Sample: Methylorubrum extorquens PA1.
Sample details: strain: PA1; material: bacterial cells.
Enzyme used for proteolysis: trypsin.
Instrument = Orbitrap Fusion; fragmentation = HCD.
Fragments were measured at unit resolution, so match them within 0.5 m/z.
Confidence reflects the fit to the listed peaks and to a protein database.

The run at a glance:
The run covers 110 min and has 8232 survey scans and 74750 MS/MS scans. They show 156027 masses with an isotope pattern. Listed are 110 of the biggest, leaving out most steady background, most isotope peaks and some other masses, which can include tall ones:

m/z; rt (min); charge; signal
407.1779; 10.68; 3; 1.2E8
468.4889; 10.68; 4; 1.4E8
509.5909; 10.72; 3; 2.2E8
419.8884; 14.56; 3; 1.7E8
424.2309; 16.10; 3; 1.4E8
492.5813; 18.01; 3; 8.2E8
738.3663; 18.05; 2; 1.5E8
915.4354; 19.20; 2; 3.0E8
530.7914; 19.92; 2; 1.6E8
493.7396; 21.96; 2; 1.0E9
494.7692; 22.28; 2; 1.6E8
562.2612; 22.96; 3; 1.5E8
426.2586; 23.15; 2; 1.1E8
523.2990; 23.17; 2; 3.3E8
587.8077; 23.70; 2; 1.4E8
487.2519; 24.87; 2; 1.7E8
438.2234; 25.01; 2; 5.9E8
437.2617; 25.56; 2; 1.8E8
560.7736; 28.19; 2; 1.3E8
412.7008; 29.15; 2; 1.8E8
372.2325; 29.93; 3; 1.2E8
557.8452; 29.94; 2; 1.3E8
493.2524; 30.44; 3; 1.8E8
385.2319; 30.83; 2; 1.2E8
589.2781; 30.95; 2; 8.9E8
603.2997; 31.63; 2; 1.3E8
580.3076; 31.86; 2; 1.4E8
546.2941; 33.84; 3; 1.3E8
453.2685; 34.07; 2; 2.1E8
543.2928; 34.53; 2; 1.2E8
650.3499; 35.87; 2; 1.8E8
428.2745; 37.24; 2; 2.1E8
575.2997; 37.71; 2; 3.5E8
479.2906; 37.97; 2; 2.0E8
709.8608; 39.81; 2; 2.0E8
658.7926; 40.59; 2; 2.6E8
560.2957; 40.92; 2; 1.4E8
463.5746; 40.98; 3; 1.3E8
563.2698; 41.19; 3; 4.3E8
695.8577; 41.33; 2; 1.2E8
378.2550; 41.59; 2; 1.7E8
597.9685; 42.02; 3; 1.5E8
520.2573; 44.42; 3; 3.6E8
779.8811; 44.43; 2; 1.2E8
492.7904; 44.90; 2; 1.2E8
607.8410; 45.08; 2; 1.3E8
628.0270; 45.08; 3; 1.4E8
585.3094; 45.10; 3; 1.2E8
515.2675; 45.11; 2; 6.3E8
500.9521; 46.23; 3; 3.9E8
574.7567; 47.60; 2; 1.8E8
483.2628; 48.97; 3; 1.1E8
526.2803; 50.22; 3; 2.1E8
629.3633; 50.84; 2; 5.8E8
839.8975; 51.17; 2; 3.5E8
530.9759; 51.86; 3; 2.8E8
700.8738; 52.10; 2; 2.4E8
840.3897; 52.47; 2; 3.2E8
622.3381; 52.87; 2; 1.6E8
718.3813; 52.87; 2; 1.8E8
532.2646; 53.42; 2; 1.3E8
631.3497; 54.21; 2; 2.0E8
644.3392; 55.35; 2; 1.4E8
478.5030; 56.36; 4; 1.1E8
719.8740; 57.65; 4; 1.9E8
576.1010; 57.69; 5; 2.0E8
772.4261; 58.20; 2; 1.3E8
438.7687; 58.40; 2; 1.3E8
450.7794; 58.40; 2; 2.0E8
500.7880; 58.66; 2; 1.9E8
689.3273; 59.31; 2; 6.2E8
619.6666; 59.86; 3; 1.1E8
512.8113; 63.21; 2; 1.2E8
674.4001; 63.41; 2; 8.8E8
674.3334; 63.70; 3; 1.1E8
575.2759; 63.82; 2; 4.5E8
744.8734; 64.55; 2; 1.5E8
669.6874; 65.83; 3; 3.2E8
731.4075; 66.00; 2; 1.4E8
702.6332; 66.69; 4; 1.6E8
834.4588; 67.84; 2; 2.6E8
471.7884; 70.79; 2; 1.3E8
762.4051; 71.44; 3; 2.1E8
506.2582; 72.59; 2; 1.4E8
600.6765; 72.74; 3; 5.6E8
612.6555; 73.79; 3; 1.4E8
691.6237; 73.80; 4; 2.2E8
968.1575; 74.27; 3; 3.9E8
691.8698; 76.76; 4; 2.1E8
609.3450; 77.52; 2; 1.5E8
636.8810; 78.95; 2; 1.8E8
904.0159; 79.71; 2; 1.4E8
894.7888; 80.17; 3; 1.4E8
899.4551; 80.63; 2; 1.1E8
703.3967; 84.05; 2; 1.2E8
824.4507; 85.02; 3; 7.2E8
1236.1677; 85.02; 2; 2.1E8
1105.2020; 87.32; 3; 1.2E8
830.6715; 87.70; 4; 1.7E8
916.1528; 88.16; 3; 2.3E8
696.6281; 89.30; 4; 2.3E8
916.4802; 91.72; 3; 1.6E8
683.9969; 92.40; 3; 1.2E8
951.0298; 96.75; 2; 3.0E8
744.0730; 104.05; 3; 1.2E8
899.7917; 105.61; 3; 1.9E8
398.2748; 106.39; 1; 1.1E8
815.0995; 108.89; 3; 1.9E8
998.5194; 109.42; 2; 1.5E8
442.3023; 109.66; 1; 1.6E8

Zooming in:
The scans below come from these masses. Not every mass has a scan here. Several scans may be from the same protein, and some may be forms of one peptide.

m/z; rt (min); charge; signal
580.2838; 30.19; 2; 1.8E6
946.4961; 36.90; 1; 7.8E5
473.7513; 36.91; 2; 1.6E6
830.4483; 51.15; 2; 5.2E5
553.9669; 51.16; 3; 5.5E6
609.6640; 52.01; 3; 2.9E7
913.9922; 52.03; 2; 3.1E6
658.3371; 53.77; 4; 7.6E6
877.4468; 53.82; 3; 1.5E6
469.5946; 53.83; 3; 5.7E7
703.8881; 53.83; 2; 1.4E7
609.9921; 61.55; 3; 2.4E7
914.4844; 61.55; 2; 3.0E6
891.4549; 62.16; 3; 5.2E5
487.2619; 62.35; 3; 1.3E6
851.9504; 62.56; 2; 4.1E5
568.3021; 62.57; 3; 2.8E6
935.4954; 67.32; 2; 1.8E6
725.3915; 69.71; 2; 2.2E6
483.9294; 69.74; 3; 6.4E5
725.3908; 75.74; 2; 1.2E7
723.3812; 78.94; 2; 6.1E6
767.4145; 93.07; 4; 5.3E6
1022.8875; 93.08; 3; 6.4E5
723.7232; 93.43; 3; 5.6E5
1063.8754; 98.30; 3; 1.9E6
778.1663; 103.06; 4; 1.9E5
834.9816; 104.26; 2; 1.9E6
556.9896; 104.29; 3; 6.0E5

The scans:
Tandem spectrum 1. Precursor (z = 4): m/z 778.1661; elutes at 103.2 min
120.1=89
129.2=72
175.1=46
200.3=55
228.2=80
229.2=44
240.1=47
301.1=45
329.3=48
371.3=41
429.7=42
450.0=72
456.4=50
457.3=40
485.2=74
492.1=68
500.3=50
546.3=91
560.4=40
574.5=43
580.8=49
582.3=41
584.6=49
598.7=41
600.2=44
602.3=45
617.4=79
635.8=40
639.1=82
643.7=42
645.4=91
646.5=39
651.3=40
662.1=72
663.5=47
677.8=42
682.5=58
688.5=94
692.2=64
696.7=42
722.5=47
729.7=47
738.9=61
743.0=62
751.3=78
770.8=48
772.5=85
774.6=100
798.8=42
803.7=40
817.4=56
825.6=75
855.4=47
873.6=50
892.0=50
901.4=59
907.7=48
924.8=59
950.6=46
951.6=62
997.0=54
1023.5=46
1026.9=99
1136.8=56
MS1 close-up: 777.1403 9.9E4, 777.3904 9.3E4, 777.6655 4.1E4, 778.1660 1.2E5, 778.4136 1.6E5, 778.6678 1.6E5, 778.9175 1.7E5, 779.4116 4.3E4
Leading candidate: QVGSLIVQVLDGIAEKGDGGDAAVEAAVK(+43.01)EK - 25% or QVGSLIVQVLDGIAEKGDGGDAAVEAAVKEK(+43.01) - 10% or another sequence or form - 65%
Fragment matches, assuming the first: b21++ (1026.9), y6+ (688.5), y4+ (546.3), b2+ (228.2), y5+ (617.4), b8+ (825.6), y1-H2O+ (129.2), y7+ (817.4), a2+ (200.3)

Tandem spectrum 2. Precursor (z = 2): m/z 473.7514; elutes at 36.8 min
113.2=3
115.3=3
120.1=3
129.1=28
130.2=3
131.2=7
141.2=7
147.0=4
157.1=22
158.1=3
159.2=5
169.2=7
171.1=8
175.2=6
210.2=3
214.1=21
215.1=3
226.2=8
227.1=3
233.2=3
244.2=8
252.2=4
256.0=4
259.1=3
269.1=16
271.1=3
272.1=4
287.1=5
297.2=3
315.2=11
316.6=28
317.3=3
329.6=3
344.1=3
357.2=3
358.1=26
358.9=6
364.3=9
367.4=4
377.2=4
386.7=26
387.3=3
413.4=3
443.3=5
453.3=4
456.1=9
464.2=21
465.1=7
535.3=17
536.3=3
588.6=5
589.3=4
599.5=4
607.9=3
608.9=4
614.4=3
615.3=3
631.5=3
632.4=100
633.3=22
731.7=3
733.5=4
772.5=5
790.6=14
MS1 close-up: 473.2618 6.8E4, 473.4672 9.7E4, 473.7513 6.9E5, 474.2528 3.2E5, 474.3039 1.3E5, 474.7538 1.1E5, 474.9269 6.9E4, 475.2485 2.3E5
Leading candidate: (+43.01)-LGTPASTTR - 90%
Fragment matches: y6+ (632.4), a1+ (129.1), y6++ (316.6), y6+ iso1 (633.3), b1+ (157.1), b2+ (214.1), y4+ (464.2), y5+ (535.3), y8+ (790.6), b3+ (315.2), y4+ iso1 (465.1), y1+ (175.2), a3+ (287.1), y7+ (733.5), y3+ (377.2), y6-H2O+ (614.4), y5+ iso1 (536.3), b3-H2O+ (297.2)

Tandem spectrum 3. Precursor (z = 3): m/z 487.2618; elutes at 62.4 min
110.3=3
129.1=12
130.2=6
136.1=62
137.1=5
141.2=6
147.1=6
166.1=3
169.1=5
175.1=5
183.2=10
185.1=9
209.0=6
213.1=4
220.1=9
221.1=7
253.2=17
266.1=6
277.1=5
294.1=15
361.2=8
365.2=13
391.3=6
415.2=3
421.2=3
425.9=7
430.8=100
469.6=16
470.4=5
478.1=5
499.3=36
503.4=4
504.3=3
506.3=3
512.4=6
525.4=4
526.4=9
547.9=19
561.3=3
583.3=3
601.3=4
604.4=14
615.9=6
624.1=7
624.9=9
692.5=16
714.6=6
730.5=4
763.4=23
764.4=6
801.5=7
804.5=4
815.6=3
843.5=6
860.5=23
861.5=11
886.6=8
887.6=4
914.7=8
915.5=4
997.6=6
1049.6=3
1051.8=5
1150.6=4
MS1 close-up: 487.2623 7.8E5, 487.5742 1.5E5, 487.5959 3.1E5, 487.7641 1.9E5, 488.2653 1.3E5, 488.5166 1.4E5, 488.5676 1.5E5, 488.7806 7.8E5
Leading candidate: (+57.02)-VHALTDRFPIYA - 70% or another sequence or form - 30%
Fragment matches: Imm-Y (136.1), b8++ (499.3), b9++ (547.9), y2+ (253.2), b2+ (294.1), b10++ (604.4), b3+ (365.2), a1+ (129.1), b3++ (183.2), b7++ (425.9), a2+ (266.1), b8+ (997.6), b5-H2O+ (561.3), Imm-H (110.3)

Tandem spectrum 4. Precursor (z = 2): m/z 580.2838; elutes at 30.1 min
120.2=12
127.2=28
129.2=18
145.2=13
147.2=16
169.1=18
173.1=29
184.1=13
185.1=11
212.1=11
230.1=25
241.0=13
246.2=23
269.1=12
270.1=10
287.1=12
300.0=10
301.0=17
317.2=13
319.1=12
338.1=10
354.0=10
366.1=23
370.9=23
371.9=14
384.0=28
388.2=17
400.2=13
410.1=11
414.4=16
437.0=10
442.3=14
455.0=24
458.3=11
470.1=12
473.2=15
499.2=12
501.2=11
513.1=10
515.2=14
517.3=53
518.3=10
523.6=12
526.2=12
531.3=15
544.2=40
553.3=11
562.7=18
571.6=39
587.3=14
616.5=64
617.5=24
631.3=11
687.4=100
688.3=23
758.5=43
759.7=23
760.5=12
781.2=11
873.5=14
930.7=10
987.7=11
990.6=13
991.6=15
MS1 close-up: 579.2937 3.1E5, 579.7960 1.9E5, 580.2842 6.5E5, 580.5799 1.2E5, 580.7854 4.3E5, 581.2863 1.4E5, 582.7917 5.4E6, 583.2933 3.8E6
Leading candidate: GDGGDAAVEAAVK - 99%
Fragment matches: y7+ (687.4), y6+ (616.5), y5+ (517.3), y8+ (758.5), b7+ (544.2), precursor-H2O++ (571.6), b2+ (173.1), b3+ (230.1), y6+ iso1 (617.5), y2+ (246.2), y8+ iso1 (759.7), y7+ iso1 (688.3), y1-H2O+ (129.2), y4+ (388.2), y1+ (147.2), b6+ (473.2), y9+ (873.5), a2+ (145.2), y3+ (317.2), b4-H2O+ (269.1), b7-H2O+ (526.2), b4+ (287.1), b3-H2O+ (212.1), y5+ iso1 (518.3)

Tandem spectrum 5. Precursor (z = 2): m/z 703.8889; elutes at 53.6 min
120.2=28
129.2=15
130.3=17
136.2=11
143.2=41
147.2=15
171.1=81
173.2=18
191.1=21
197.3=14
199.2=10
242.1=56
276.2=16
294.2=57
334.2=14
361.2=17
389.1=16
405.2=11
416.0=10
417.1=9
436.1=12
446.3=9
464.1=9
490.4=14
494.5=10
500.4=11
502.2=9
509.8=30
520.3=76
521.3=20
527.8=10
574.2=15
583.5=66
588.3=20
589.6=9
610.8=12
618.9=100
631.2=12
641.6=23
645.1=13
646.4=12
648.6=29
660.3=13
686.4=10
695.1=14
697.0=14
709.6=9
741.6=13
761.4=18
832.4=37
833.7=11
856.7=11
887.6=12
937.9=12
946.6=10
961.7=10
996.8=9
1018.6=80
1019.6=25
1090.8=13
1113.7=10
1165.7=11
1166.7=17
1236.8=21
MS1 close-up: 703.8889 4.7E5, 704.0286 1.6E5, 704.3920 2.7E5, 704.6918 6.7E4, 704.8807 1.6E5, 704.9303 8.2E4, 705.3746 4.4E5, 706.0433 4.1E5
Leading candidate: AVAFGEALKPEFK - 99%
Fragment matches: y11++ (618.9), b2+ (171.1), y9+ (1018.6), y4+ (520.3), y10++ (583.5), y2+ (294.2), b3+ (242.1), a2+ (143.2), y7+ (832.4), y9++ (509.8), y5+ (648.6), Imm-F (120.2), y9+ iso1 (1019.6), y11+ (1236.8), y4+ iso1 (521.3), y6+ (761.4), a4+ (361.2), b4+ (389.1), y2-H2O+ (276.2), y1-H2O+ (129.2), y1+ (147.2), precursor-H2O++ (695.1), b9+ (887.6), b7+ (646.4), y3-H2O+ (405.2), y10+ (1165.7), y8+ (961.7), b11+ (1113.7), b5+ (446.3), y4-H2O+ (502.2)

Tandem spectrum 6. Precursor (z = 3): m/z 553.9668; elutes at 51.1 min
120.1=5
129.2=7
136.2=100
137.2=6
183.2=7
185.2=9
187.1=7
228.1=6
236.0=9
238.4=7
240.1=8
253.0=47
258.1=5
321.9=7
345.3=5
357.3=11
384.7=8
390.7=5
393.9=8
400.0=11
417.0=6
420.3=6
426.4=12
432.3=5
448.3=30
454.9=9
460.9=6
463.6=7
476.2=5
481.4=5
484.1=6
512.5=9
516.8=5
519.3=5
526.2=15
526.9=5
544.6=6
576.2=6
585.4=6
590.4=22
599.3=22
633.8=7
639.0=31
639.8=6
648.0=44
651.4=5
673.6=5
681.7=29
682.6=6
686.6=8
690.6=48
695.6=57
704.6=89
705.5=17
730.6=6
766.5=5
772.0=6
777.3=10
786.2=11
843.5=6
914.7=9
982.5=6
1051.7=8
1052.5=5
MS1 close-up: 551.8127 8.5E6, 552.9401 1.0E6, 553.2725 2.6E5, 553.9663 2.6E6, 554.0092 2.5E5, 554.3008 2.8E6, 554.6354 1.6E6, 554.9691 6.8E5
Leading candidate: EKVHALTDRFPIYA - 99%
Fragment matches: Imm-Y (136.2), b12++ (704.6), b12-H2O++ (695.6), y2+ (253.0), b11++ (648.0), b11-H2O++ (639.0), b10-H2O++ (590.4), b10++ (599.3), b9++ (526.2), b10+++ (400.0), b3+ (357.3), b13++ (786.2), b13-H2O++ or b13-NH3++ (777.3), b2-H2O+ (240.1), y8+ (982.5), Imm-F (120.1), b2+ (258.1), b4-H2O+ (476.2)

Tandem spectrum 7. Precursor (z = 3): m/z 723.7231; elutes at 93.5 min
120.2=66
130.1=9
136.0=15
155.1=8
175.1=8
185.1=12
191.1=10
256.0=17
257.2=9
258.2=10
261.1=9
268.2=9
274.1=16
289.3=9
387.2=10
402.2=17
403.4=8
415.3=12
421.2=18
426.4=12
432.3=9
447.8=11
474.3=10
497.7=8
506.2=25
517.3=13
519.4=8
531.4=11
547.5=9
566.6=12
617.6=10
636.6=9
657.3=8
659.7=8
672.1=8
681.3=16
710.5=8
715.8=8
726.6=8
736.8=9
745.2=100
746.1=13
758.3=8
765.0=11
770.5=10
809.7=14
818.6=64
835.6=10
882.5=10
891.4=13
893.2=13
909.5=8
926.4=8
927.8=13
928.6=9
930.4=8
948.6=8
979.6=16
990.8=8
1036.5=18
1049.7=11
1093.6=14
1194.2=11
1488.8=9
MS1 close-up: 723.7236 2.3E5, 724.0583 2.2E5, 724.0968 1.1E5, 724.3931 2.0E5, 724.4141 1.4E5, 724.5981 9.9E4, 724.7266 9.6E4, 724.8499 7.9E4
Leading candidate: FN(+0.98)SAIFPGLQGGPLMHVIAAK - 95%
Fragment matches: y15++ (745.2), Imm-F (120.2), y16++ (818.6), a5+ (506.2), b4+ (421.2), y10+ (1036.5), y4+ (402.2), y9+ (979.6), b6+ (681.3), y11+ (1093.6), b5-NH3+ (517.3), y8+ (882.5), y1-NH3+ (130.1), y11++ (547.5), y19+++ (636.6), y15+ (1488.8), b9+ (948.6), b9-H2O+ (930.4)

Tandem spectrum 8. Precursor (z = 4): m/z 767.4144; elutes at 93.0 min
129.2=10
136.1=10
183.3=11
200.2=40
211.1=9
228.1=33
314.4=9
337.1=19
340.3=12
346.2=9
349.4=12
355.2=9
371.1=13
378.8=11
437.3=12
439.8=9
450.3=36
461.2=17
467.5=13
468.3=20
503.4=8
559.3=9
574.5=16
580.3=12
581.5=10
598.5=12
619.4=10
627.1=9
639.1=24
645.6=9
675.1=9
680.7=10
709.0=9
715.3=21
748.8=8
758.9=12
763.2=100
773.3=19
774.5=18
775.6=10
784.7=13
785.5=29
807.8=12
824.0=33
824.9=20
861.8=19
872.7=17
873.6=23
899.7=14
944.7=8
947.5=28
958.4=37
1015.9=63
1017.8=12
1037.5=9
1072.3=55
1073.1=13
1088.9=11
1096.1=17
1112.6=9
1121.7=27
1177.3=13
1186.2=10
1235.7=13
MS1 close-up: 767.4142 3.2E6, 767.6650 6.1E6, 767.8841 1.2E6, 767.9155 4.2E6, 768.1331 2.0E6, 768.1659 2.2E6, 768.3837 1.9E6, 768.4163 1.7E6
Leading candidate: QVGSLIVQVLDGIAEKGDGGDAAVEAAVKEK - 99%
Fragment matches: precursor-H2O++++ (763.2), y21++ or y10+ (1015.9), y22++ (1072.3), a2+ (200.2), y20++ (958.4), b2+ (228.1), y25+++ (824.0), y23++ (1121.7), y8+ (873.6), b5-NH3+ (468.3), y16++ (773.3), y7+ (774.5), y5+ (574.5), b6+ (598.5), b21-H2O++ (1017.8), b23-H2O++ (1088.9), y14++ (680.7), y1-H2O+ (129.2), y7+ iso1 (775.6), y15++ (709.0), y23-H2O++ or y11-H2O+ (1112.6), y6+ (645.6), y4+ (503.4), y9+ (944.7)

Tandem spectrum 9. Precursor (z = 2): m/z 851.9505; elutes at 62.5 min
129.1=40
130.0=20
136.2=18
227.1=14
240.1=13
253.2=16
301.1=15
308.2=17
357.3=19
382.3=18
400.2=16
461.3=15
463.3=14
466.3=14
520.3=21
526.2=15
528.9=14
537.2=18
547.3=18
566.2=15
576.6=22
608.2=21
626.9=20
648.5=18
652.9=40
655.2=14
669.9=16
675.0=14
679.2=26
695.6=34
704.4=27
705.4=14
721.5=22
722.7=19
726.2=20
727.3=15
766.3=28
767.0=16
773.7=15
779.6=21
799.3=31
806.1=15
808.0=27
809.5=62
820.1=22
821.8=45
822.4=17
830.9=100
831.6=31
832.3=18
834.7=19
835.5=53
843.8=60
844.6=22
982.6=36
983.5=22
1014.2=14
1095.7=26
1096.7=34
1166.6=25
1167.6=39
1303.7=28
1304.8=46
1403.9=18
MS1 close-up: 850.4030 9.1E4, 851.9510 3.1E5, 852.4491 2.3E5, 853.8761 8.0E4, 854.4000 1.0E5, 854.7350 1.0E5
Relative to scan 6, the neutral mass is about 43.01 Da heavier. Recurring here: that scan's y2+ and y8+. Shifted by that mass, divided by the ion's charge: that scan's b2+ to 301.1, b3+ to 400.2, b12++ to 726.2.
Leading candidate: EK(+43.01)VHALTDRFPIYA - 65% or (+43.01)-EKVHALTDRFPIYA - 20% or another sequence or form - 15%
Fragment matches, assuming the first: y8+ (982.6), y11+ (1303.7), b6-NH3+ (704.4), y9+ (1095.7), y10+ (1166.6), b6+ (721.5), y8+ iso1 (983.5), b4-NH3+ (520.3), b12++ (726.2), b4+ (537.2), Imm-Y (136.2), b3-H2O+ (382.3), b7+ (822.4), y2+ (253.2), b3+ (400.2), b2+ (301.1), b6-NH3+ iso1 (705.4), y4+ (463.3)

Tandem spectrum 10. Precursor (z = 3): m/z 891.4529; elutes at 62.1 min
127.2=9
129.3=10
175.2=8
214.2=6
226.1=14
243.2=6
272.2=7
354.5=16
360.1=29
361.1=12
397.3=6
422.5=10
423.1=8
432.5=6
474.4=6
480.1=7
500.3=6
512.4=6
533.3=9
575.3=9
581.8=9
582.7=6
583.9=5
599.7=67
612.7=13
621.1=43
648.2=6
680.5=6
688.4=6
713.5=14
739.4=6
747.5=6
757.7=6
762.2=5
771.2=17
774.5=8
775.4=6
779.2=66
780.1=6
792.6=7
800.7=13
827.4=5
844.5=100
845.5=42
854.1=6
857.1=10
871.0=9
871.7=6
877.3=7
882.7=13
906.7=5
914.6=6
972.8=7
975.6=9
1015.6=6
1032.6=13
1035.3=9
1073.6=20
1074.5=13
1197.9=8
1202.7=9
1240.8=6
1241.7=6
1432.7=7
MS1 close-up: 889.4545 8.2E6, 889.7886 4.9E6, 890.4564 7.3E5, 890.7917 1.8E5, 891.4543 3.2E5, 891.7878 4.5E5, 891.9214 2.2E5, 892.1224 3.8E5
Leading candidate: no reliable match

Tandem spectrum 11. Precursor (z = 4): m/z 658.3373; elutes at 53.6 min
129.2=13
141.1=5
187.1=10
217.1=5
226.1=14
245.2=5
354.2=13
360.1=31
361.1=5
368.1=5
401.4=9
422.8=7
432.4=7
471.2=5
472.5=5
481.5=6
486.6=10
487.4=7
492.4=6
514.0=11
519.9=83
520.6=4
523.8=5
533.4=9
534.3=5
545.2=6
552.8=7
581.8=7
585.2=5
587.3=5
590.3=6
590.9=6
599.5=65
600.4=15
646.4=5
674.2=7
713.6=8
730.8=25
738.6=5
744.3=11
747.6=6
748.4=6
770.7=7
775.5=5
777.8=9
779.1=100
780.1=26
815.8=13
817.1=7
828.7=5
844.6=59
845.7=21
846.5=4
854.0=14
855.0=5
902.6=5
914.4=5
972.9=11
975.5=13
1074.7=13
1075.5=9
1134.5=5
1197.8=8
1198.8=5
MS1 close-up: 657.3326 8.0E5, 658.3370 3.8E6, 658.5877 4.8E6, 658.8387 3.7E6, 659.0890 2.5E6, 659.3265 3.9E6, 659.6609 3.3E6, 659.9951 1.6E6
Leading candidate: ADITC(+57.02)NKN(+0.98)GVPFDPQKPTITSGIR - 90% or ADITC(+57.02)N(+0.98)KNGVPFDPQKPTITSGIR - 5%
Fragment matches, assuming the first: y14++ (779.1), y14+++ (519.9), y11++ (599.5), y8+ (844.6), y13++ (730.8), y8+ iso1 (845.7), y23+++ (854.0), b10+ (1074.7), y22+++ (815.8), b9+ (975.5), y20+++ (744.3), y9+ (972.9), b2+ (187.1), b10+ iso1 (1075.5), b4+ (401.4), y5+ (533.4), y11+ (1197.8), y4+ (432.4), y7+ (747.6), y6+ (646.4), y15++ (828.7), y11+ iso1 (1198.8)

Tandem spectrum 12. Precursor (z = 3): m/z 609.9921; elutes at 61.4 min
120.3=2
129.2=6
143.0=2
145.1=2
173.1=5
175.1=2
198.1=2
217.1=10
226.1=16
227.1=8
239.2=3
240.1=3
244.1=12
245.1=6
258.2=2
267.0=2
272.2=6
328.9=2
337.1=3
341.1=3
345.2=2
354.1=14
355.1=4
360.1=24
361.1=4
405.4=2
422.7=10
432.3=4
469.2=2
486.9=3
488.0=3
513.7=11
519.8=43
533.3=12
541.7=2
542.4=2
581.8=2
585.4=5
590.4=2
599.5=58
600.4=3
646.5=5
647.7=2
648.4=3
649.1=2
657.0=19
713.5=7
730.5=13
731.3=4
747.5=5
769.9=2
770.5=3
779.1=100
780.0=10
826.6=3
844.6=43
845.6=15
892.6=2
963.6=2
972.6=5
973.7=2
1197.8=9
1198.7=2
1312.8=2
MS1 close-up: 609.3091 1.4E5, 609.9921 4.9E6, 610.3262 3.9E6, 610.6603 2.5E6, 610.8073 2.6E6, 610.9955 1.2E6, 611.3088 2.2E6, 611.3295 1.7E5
Against scan 11, this peptide measures about 802.37 Da lighter. Shared peaks include scan 11's y6+, y7+, y8+, y9+, y11+, y11++, y14++ and y14+++. Moved by the same mass: scan 11's b9+ to 173.1 (b2+ here), b10+ to 272.2 (b3+ here).
Leading candidate: N(+0.98)GVPFDPQKPTITSGIR - 95%
Fragment matches: y14++ (779.1), y11++ (599.5), y8+ (844.6), y14+++ (519.8), y12++ (657.0), y8+ iso1 (845.6), y13++ or y7-NH3+ (730.5), y5+ (533.3), a3+ (244.1), y14-H2O+++ (513.7), y4++ (217.1), y8++ (422.7), y11+ (1197.8), b3+ (272.2), y7+ (747.5), y9+ (972.6), y6+ (646.5), b2+ (173.1), y4+ (432.3), y9++ (486.9), y8-H2O+ (826.6), y11+ iso1 (1198.7), y3+ (345.2), y9+ iso1 (973.7), y1+ (175.1), y12+ (1312.8)

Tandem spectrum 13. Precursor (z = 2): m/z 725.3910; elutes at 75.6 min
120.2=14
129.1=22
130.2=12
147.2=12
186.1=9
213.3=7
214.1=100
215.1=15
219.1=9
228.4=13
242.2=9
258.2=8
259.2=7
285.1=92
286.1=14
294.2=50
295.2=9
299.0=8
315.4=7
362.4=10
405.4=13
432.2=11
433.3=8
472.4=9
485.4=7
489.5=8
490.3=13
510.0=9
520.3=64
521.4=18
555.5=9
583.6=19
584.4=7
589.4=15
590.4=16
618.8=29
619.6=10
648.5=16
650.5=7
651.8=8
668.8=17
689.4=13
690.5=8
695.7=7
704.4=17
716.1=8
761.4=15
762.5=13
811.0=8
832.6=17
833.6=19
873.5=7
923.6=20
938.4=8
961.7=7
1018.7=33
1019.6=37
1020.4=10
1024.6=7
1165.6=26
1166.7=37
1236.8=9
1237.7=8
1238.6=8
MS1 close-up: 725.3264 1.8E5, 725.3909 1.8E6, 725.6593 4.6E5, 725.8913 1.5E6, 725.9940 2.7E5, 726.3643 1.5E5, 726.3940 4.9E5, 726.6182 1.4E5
Relative to scan 5, the neutral mass is about 43.00 Da heavier. Shared peaks include scan 5's y7+, y8+, y9+, y9++, y10+, y10++, y11+ and y11++. Moved by the same mass: that scan's b2+ to 214.1, b3+ to 285.1, b4+ to 432.2, b5+ to 489.5, b7+ to 689.4.
Leading candidate: (+43.01)-AVAFGEALKPEFK - 85% or another sequence or form - 15%
Fragment matches: b2+ (214.1), b3+ (285.1), y4+ (520.3), y2+ (294.2), y9+ (1018.7), y11++ (618.8), y10+ (1165.6), y1-H2O+ (129.1), y10++ (583.6), y4+ iso1 (521.4), y7+ (832.6), y5+ (648.5), y6+ (761.4), Imm-F (120.2), b7+ (689.4), y1+ (147.2), b4+ (432.2), y11+ (1236.8), y9++ (510.0), a2+ (186.1), y11+ iso1 (1237.7), b5+ (489.5), y8+ (961.7)

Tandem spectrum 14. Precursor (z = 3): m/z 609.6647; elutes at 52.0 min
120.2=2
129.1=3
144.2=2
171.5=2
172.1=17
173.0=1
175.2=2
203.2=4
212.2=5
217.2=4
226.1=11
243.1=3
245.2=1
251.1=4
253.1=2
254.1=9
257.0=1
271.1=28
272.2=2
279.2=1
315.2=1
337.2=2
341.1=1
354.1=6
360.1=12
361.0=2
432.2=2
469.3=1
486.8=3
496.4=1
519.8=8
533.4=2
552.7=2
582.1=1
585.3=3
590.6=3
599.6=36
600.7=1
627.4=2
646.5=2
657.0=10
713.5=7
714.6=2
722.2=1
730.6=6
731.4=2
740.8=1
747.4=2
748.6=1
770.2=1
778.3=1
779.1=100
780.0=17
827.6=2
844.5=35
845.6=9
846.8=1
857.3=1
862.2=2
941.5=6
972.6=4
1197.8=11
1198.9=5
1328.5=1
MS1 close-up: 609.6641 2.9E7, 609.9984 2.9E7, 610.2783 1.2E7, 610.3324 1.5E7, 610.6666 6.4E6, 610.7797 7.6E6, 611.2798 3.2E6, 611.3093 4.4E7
Relative to scan 12, this peptide measures about 0.98 Da lighter. Recurring here: scan 12's y8+, y9+, y9++, y11+, y11++, y12++, y14++ and y14+++.
Leading candidate: NGVPFDPQKPTITSGIR - 99%
Fragment matches: y14++ (779.1), y11++ (599.6), y8+ (844.5), b3+ (271.1), b2+ (172.1), y11+ (1197.8), y12++ (657.0), b3-NH3+ (254.1), y8+ iso1 (845.6), y14+++ (519.8), y13++ (730.6), y11+ iso1 (1198.9), y9+ (972.6), a3+ (243.1), y9++ (486.8), y15+++ (552.7), y5+ (533.4), y7+ (747.4), y6+ (646.5), a2+ (144.2), Imm-F (120.2), y7+ iso1 (748.6)

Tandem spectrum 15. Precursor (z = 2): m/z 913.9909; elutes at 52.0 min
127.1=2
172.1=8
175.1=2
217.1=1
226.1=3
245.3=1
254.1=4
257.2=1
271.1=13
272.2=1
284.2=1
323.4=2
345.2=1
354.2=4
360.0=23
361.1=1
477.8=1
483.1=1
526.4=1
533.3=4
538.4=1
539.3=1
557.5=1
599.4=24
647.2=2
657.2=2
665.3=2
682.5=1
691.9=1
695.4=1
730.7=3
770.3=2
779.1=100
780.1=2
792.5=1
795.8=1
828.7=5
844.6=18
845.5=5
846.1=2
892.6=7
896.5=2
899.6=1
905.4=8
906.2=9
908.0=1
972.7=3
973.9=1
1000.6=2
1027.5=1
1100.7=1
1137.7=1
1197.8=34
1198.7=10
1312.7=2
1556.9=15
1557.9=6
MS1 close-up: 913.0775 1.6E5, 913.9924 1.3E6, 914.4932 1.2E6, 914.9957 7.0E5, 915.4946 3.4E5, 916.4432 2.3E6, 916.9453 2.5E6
The same neutral mass as scan 14, in a different charge state and at about the same time. Shared peaks include that scan's b3+, y5+, y8+, y9+, y11+, y11++, y13++ and y14++.
Leading candidate: NGVPFDPQKPTITSGIR - 99%
Fragment matches: y14++ (779.1), y11+ (1197.8), y11++ (599.4), y8+ (844.6), y14+ (1556.9), b3+ (271.1), y11+ iso1 (1198.7), b2+ (172.1), y14+ iso1 (1557.9), y15++ (828.7), y8+ iso1 (845.5), y5+ (533.3), b3-NH3+ (254.1), y9+ (972.7), y13++ (730.7), y1+ (175.1), y12+ (1312.7), y9+ iso1 (973.9)

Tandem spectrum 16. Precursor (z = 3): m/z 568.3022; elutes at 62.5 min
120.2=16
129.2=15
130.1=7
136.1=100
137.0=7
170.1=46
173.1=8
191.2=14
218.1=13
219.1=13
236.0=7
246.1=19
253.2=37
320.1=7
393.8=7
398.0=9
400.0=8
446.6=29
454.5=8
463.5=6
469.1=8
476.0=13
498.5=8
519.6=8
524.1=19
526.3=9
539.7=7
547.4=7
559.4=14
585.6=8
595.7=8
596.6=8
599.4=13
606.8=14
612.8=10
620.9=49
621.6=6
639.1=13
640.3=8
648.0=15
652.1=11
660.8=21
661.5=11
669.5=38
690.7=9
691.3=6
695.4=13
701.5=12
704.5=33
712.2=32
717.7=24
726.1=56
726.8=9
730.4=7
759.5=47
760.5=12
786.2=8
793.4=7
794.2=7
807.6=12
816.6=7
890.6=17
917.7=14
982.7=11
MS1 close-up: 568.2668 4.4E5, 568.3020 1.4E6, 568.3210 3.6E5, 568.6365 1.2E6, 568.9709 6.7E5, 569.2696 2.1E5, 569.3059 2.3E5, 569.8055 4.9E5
Relative to scan 6, this peptide measures about 43.01 Da heavier. The peaks in common include scan 6's y2+ and y8+. Moved by the same mass, divided by the ion's charge: that scan's b3+ to 400.0, b9++ to 547.4, b10++ to 620.9, b11++ to 669.5, b12++ to 726.1.
Leading candidate: (+43.01)-EKVHALTDRFPIYA - 55% or EK(+43.01)VHALTDRFPIYA - 10% or another sequence or form - 35%
Fragment matches, assuming the first: Imm-Y (136.1), b12++ (726.1), b10++ (620.9), b11++ (669.5), y2+ (253.2), Imm-F (120.2), b13++ (807.6), y8+ (982.7), b3+ (400.0), b1+ (173.1), b9++ (547.4)

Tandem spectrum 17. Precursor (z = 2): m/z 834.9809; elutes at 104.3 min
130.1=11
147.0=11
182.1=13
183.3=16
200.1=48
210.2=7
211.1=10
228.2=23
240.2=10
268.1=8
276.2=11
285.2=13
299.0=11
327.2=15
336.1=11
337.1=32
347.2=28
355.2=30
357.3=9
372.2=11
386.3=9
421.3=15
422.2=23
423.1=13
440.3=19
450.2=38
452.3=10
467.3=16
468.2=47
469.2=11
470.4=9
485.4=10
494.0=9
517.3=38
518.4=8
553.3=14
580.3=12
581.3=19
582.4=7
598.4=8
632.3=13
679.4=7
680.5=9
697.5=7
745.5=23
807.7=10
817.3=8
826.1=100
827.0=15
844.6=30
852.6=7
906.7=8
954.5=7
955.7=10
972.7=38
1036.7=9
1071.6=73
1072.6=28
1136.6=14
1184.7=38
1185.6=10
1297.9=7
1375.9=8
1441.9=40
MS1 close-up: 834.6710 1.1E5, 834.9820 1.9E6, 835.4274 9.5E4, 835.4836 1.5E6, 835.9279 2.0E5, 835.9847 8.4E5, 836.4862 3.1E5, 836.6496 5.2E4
Leading candidate: QVGSLIVQVLDGIAEK - 99%
Fragment matches: precursor-H2O++ (826.1), y10+ (1071.6), a2+ (200.1), b5-NH3+ (468.2), y14+ (1441.9), y5+ (517.3), y11+ (1184.7), y9+ (972.7), b4-NH3+ (355.2), y8+ (844.6), y3+ (347.2), y10+ iso1 (1072.6), b2+ (228.2), y7+ (745.5), b6-NH3+ (581.3), b5-H2O+ (467.3), y6+ (632.3), b3+ (285.2), b6-H2O+ (580.3), y2+ (276.2), b4+ (372.2), y1-NH3+ (130.1), b5-NH3+ iso1 (469.2), y1+ (147.0), y11+ iso1 (1185.6), b2-NH3+ (211.1), b5+ (485.4), b7-NH3+ (680.5), y5+ iso1 (518.4), b6+ (598.4), b3-NH3+ (268.1), b14-H2O+ (1375.9), b7+ (697.5), b7-H2O+ (679.4), b6-NH3+ iso1 (582.4), y12+ (1297.9), y9-H2O+ (954.5), b2-H2O+ (210.2)

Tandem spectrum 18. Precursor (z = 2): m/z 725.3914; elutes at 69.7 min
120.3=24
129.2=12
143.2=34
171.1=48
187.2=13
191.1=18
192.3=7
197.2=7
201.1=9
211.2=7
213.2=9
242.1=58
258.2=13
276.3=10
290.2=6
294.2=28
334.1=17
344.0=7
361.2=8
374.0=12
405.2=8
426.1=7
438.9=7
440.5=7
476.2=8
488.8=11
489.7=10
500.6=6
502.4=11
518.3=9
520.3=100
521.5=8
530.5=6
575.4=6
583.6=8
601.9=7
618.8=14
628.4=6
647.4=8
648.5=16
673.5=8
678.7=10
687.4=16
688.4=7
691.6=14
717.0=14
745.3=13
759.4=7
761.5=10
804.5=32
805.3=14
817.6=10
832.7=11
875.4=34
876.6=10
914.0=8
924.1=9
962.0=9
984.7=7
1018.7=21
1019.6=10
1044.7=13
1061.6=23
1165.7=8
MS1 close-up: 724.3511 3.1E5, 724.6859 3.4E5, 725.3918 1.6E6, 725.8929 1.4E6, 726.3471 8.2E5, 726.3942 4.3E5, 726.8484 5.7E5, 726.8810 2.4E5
Compared with scan 5, the neutral mass is about 43.00 Da heavier. Recurring here: scan 5's b2+, b3+, y2+ and y4+. Moved by the same mass: that scan's y6+ to 804.5, y7+ to 875.4, y9+ to 1061.6.
Leading candidate: AVAFGEALK(+43.01)PEFK - 90%
Fragment matches: y4+ (520.3), b3+ (242.1), b2+ (171.1), a2+ (143.2), y7+ (875.4), y6+ (804.5), y2+ (294.2), y9+ (1061.6), y2-H2O+ (276.3), y3-H2O+ (405.2), y4+ iso1 (521.5), a4+ (361.2), b8+ (759.4), b6+ (575.4), b7-H2O+ (628.4)

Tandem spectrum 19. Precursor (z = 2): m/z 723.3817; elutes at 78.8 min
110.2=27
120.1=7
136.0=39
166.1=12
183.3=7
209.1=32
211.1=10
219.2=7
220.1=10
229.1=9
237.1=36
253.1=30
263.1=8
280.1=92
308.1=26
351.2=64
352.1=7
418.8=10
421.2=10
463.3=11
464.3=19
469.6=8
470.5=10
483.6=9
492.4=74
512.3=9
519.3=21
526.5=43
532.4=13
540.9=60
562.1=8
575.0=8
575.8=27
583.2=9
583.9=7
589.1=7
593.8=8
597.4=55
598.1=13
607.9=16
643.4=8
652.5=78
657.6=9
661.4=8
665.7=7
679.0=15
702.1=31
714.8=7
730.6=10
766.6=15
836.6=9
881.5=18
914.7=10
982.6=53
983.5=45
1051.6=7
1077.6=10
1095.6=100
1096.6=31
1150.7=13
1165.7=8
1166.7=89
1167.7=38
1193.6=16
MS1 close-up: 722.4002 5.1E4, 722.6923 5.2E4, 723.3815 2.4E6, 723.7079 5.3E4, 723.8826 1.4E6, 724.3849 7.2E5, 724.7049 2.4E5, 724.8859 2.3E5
Compared with scan 6, the neutral mass is about 214.13 Da lighter. Recurring here: that scan's y2+ and y8+. Moved by the same mass, divided by the ion's charge: that scan's b9++ to 418.8 (b7++ here), b11++ to 540.9 (b9++ here), b12++ to 597.4 (b10++ here), b13++ to 679.0 (b11++ here).
Leading candidate: (+43.01)-VHALTDRFPIYA - 85% or another sequence or form - 15%
Fragment matches: y9+ (1095.6), b2+ (280.1), y10+ (1166.7), y11++ (652.5), b3+ (351.2), b9++ (540.9), b10++ (597.4), y8+ (982.6), Imm-Y (136.0), y10+ iso1 (1167.7), y9+ iso1 (1096.6), y2+ (253.1), Imm-H (110.2), b4+ (464.3), y7+ (881.5), b10+ (1193.6), b11++ (679.0), y6+ (766.6), y4+ (463.3), y9-H2O+ (1077.6), b7++ (418.8), b2-NH3+ (263.1), a10+ (1165.7), y10-H2O++ (575.0), y11-H2O++ (643.4), Imm-F (120.1), b3+ iso1 (352.1), y10++ (583.9)

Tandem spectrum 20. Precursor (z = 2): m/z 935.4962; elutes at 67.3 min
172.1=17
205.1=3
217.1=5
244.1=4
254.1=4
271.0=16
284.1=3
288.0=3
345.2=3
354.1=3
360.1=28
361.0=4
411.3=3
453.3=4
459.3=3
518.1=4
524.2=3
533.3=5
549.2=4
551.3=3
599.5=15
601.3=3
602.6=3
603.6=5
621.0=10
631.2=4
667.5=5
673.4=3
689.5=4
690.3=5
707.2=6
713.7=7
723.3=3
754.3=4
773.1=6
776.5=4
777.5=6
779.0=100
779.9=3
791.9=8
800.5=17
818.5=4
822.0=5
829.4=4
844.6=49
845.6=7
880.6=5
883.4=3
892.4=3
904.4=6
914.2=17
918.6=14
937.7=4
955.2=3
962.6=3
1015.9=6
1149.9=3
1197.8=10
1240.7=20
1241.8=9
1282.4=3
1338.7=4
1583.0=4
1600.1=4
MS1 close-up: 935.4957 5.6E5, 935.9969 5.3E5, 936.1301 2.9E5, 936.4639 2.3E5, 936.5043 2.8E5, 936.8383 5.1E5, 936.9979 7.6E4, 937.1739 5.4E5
Compared with scan 14, the neutral mass is about 43.01 Da heavier. Shared peaks include scan 14's b2+, b3+, y5+ and y8+. Moved by the same mass, divided by the ion's charge: that scan's y11+ to 1240.7, y11++ to 621.0, y14++ to 800.5.
Leading candidate: NGVPFDPQK(+43.01)PTITSGIR - 90%
Fragment matches: y8+ (844.6), y11+ (1240.7), b2+ (172.1), y14++ (800.5), b3+ (271.0), y11++ (621.0), y11+ iso1 (1241.8), b15++ or y14-H2O++ (791.9), y8+ iso1 (845.6), y5+ (533.3), b3-NH3+ (254.1), y12-NH3+ (1338.7), y3+ (345.2)

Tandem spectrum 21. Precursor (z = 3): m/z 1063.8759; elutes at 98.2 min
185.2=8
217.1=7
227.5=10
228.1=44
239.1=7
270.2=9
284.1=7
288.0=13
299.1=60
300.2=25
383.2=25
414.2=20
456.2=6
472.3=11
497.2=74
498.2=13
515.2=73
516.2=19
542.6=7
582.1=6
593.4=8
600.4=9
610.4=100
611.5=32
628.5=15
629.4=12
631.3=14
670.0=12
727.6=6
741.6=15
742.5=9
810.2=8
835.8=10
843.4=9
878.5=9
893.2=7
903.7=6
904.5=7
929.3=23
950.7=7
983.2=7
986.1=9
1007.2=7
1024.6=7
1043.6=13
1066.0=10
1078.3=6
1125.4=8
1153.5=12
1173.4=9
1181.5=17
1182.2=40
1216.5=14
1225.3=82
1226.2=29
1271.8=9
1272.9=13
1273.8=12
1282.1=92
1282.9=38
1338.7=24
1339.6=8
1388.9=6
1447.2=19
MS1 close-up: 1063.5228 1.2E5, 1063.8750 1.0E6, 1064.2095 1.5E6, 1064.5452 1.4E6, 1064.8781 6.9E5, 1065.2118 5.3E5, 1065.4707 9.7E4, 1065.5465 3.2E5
Leading candidate: (+43.01)-ALADTIISGGYDITSGGTDNHLMLVDLQKK - 85% or another sequence or form - 15%
Fragment matches: y24++ (1282.1), y23++ (1225.3), b5-H2O+ (497.2), b5+ (515.2), b3+ (299.1), b2+ (228.1), y11+ (1338.7), y17++ (929.3), b4+ (414.2), y22++ (1181.5), y5+ (631.3), b5-H2O+ iso1 (498.2), y11++ (670.0), y21++ (1153.5), y7+ (843.4), y16++ (878.5), y11+ iso1 (1339.6), y12++ (727.6), y26++ (1388.9)

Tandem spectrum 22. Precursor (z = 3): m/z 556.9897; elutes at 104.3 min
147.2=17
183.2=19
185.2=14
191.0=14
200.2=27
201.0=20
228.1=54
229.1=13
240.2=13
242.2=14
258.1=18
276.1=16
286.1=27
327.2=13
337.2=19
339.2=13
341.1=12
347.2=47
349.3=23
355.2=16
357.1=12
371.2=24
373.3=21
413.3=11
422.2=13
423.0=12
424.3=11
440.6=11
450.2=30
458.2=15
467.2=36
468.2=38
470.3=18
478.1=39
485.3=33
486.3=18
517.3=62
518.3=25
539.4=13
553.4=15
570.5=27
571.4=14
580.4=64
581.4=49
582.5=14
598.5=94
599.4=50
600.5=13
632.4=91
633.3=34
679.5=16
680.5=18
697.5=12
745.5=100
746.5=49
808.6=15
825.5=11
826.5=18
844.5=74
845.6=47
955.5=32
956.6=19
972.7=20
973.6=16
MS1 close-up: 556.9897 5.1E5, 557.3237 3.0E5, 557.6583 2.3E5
The same neutral mass as scan 17, in a different charge state and at about the same time. The peaks in common include scan 17's b6+, y1+, y3+, y5+, y6+, y7+, y8+ and y9+.
Leading candidate: QVGSLIVQVLDGIAEK - 99%
Fragment matches: y7+ (745.5), b6+ (598.5), y6+ (632.4), y8+ (844.5), y5+ (517.3), b2+ (228.1), y7+ iso1 (746.5), y3+ (347.2), y8+ iso1 (845.6), y6+ iso1 (633.3), b5+ (485.3), a2+ (200.2), y5+ iso1 (518.3), y7++ (373.3), y9+ (972.7), y1+ (147.2), b4-NH3+ (355.2), b7+ or b14++ (697.5), b8+ (825.5), b8++ (413.3)

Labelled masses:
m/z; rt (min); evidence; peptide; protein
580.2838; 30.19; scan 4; GDGGDAAVEAAVK; glyA
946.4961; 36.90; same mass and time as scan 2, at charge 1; (+43.01)-LGTPASTTR; glyA
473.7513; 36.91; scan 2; (+43.01)-LGTPASTTR; glyA
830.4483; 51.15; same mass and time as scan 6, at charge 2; EKVHALTDRFPIYA; glyA
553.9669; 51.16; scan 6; EKVHALTDRFPIYA; glyA
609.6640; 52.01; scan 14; NGVPFDPQKPTITSGIR; glyA
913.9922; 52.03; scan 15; NGVPFDPQKPTITSGIR; glyA
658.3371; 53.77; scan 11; ADITC(+57.02)NKN(+0.98)GVPFDPQKPTITSGIR (site uncertain); glyA
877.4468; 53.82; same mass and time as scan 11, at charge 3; ADITC(+57.02)NKN(+0.98)GVPFDPQKPTITSGIR (site uncertain); glyA
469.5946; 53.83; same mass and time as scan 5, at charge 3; AVAFGEALKPEFK; glyA
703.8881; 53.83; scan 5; AVAFGEALKPEFK; glyA
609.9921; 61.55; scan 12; N(+0.98)GVPFDPQKPTITSGIR; glyA
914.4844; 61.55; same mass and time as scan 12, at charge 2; N(+0.98)GVPFDPQKPTITSGIR; glyA
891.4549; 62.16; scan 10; unlabelled; -
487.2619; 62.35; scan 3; (+57.02)-VHALTDRFPIYA (uncertain); glyA, if the peptide is right
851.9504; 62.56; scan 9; EK(+43.01)VHALTDRFPIYA (site uncertain); glyA
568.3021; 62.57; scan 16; (+43.01)-EKVHALTDRFPIYA (uncertain); glyA, if the peptide is right
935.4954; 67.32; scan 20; NGVPFDPQK(+43.01)PTITSGIR; glyA
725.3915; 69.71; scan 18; AVAFGEALK(+43.01)PEFK; glyA
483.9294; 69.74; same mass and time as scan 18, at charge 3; AVAFGEALK(+43.01)PEFK; glyA
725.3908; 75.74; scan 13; (+43.01)-AVAFGEALKPEFK; glyA
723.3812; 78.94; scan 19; (+43.01)-VHALTDRFPIYA; glyA
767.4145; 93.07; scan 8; QVGSLIVQVLDGIAEKGDGGDAAVEAAVKEK; glyA
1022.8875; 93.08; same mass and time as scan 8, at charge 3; QVGSLIVQVLDGIAEKGDGGDAAVEAAVKEK; glyA
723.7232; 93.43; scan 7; FN(+0.98)SAIFPGLQGGPLMHVIAAK; glyA
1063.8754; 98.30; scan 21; (+43.01)-ALADTIISGGYDITSGGTDNHLMLVDLQKK; glyA
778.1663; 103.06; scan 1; QVGSLIVQVLDGIAEKGDGGDAAVEAAVK(+43.01)EK (only a guess); glyA, if the peptide is right
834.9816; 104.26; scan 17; QVGSLIVQVLDGIAEK; glyA
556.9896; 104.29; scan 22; QVGSLIVQVLDGIAEK; glyA

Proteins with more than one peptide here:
- Scans 2, 4, 5, 6, 7, 8, 9, 11, 12, 13, 14, 15, 17, 18, 19, 20, 21 and 22: 11 peptides of Serine hydroxymethyltransferase (glyA, A9VYW6, Methylorubrum extorquens). These scans cover residues 263-296, 308-337, 351-383 and 392-434 of its 434 residues. Scans 1, 3 and 16 may belong here too.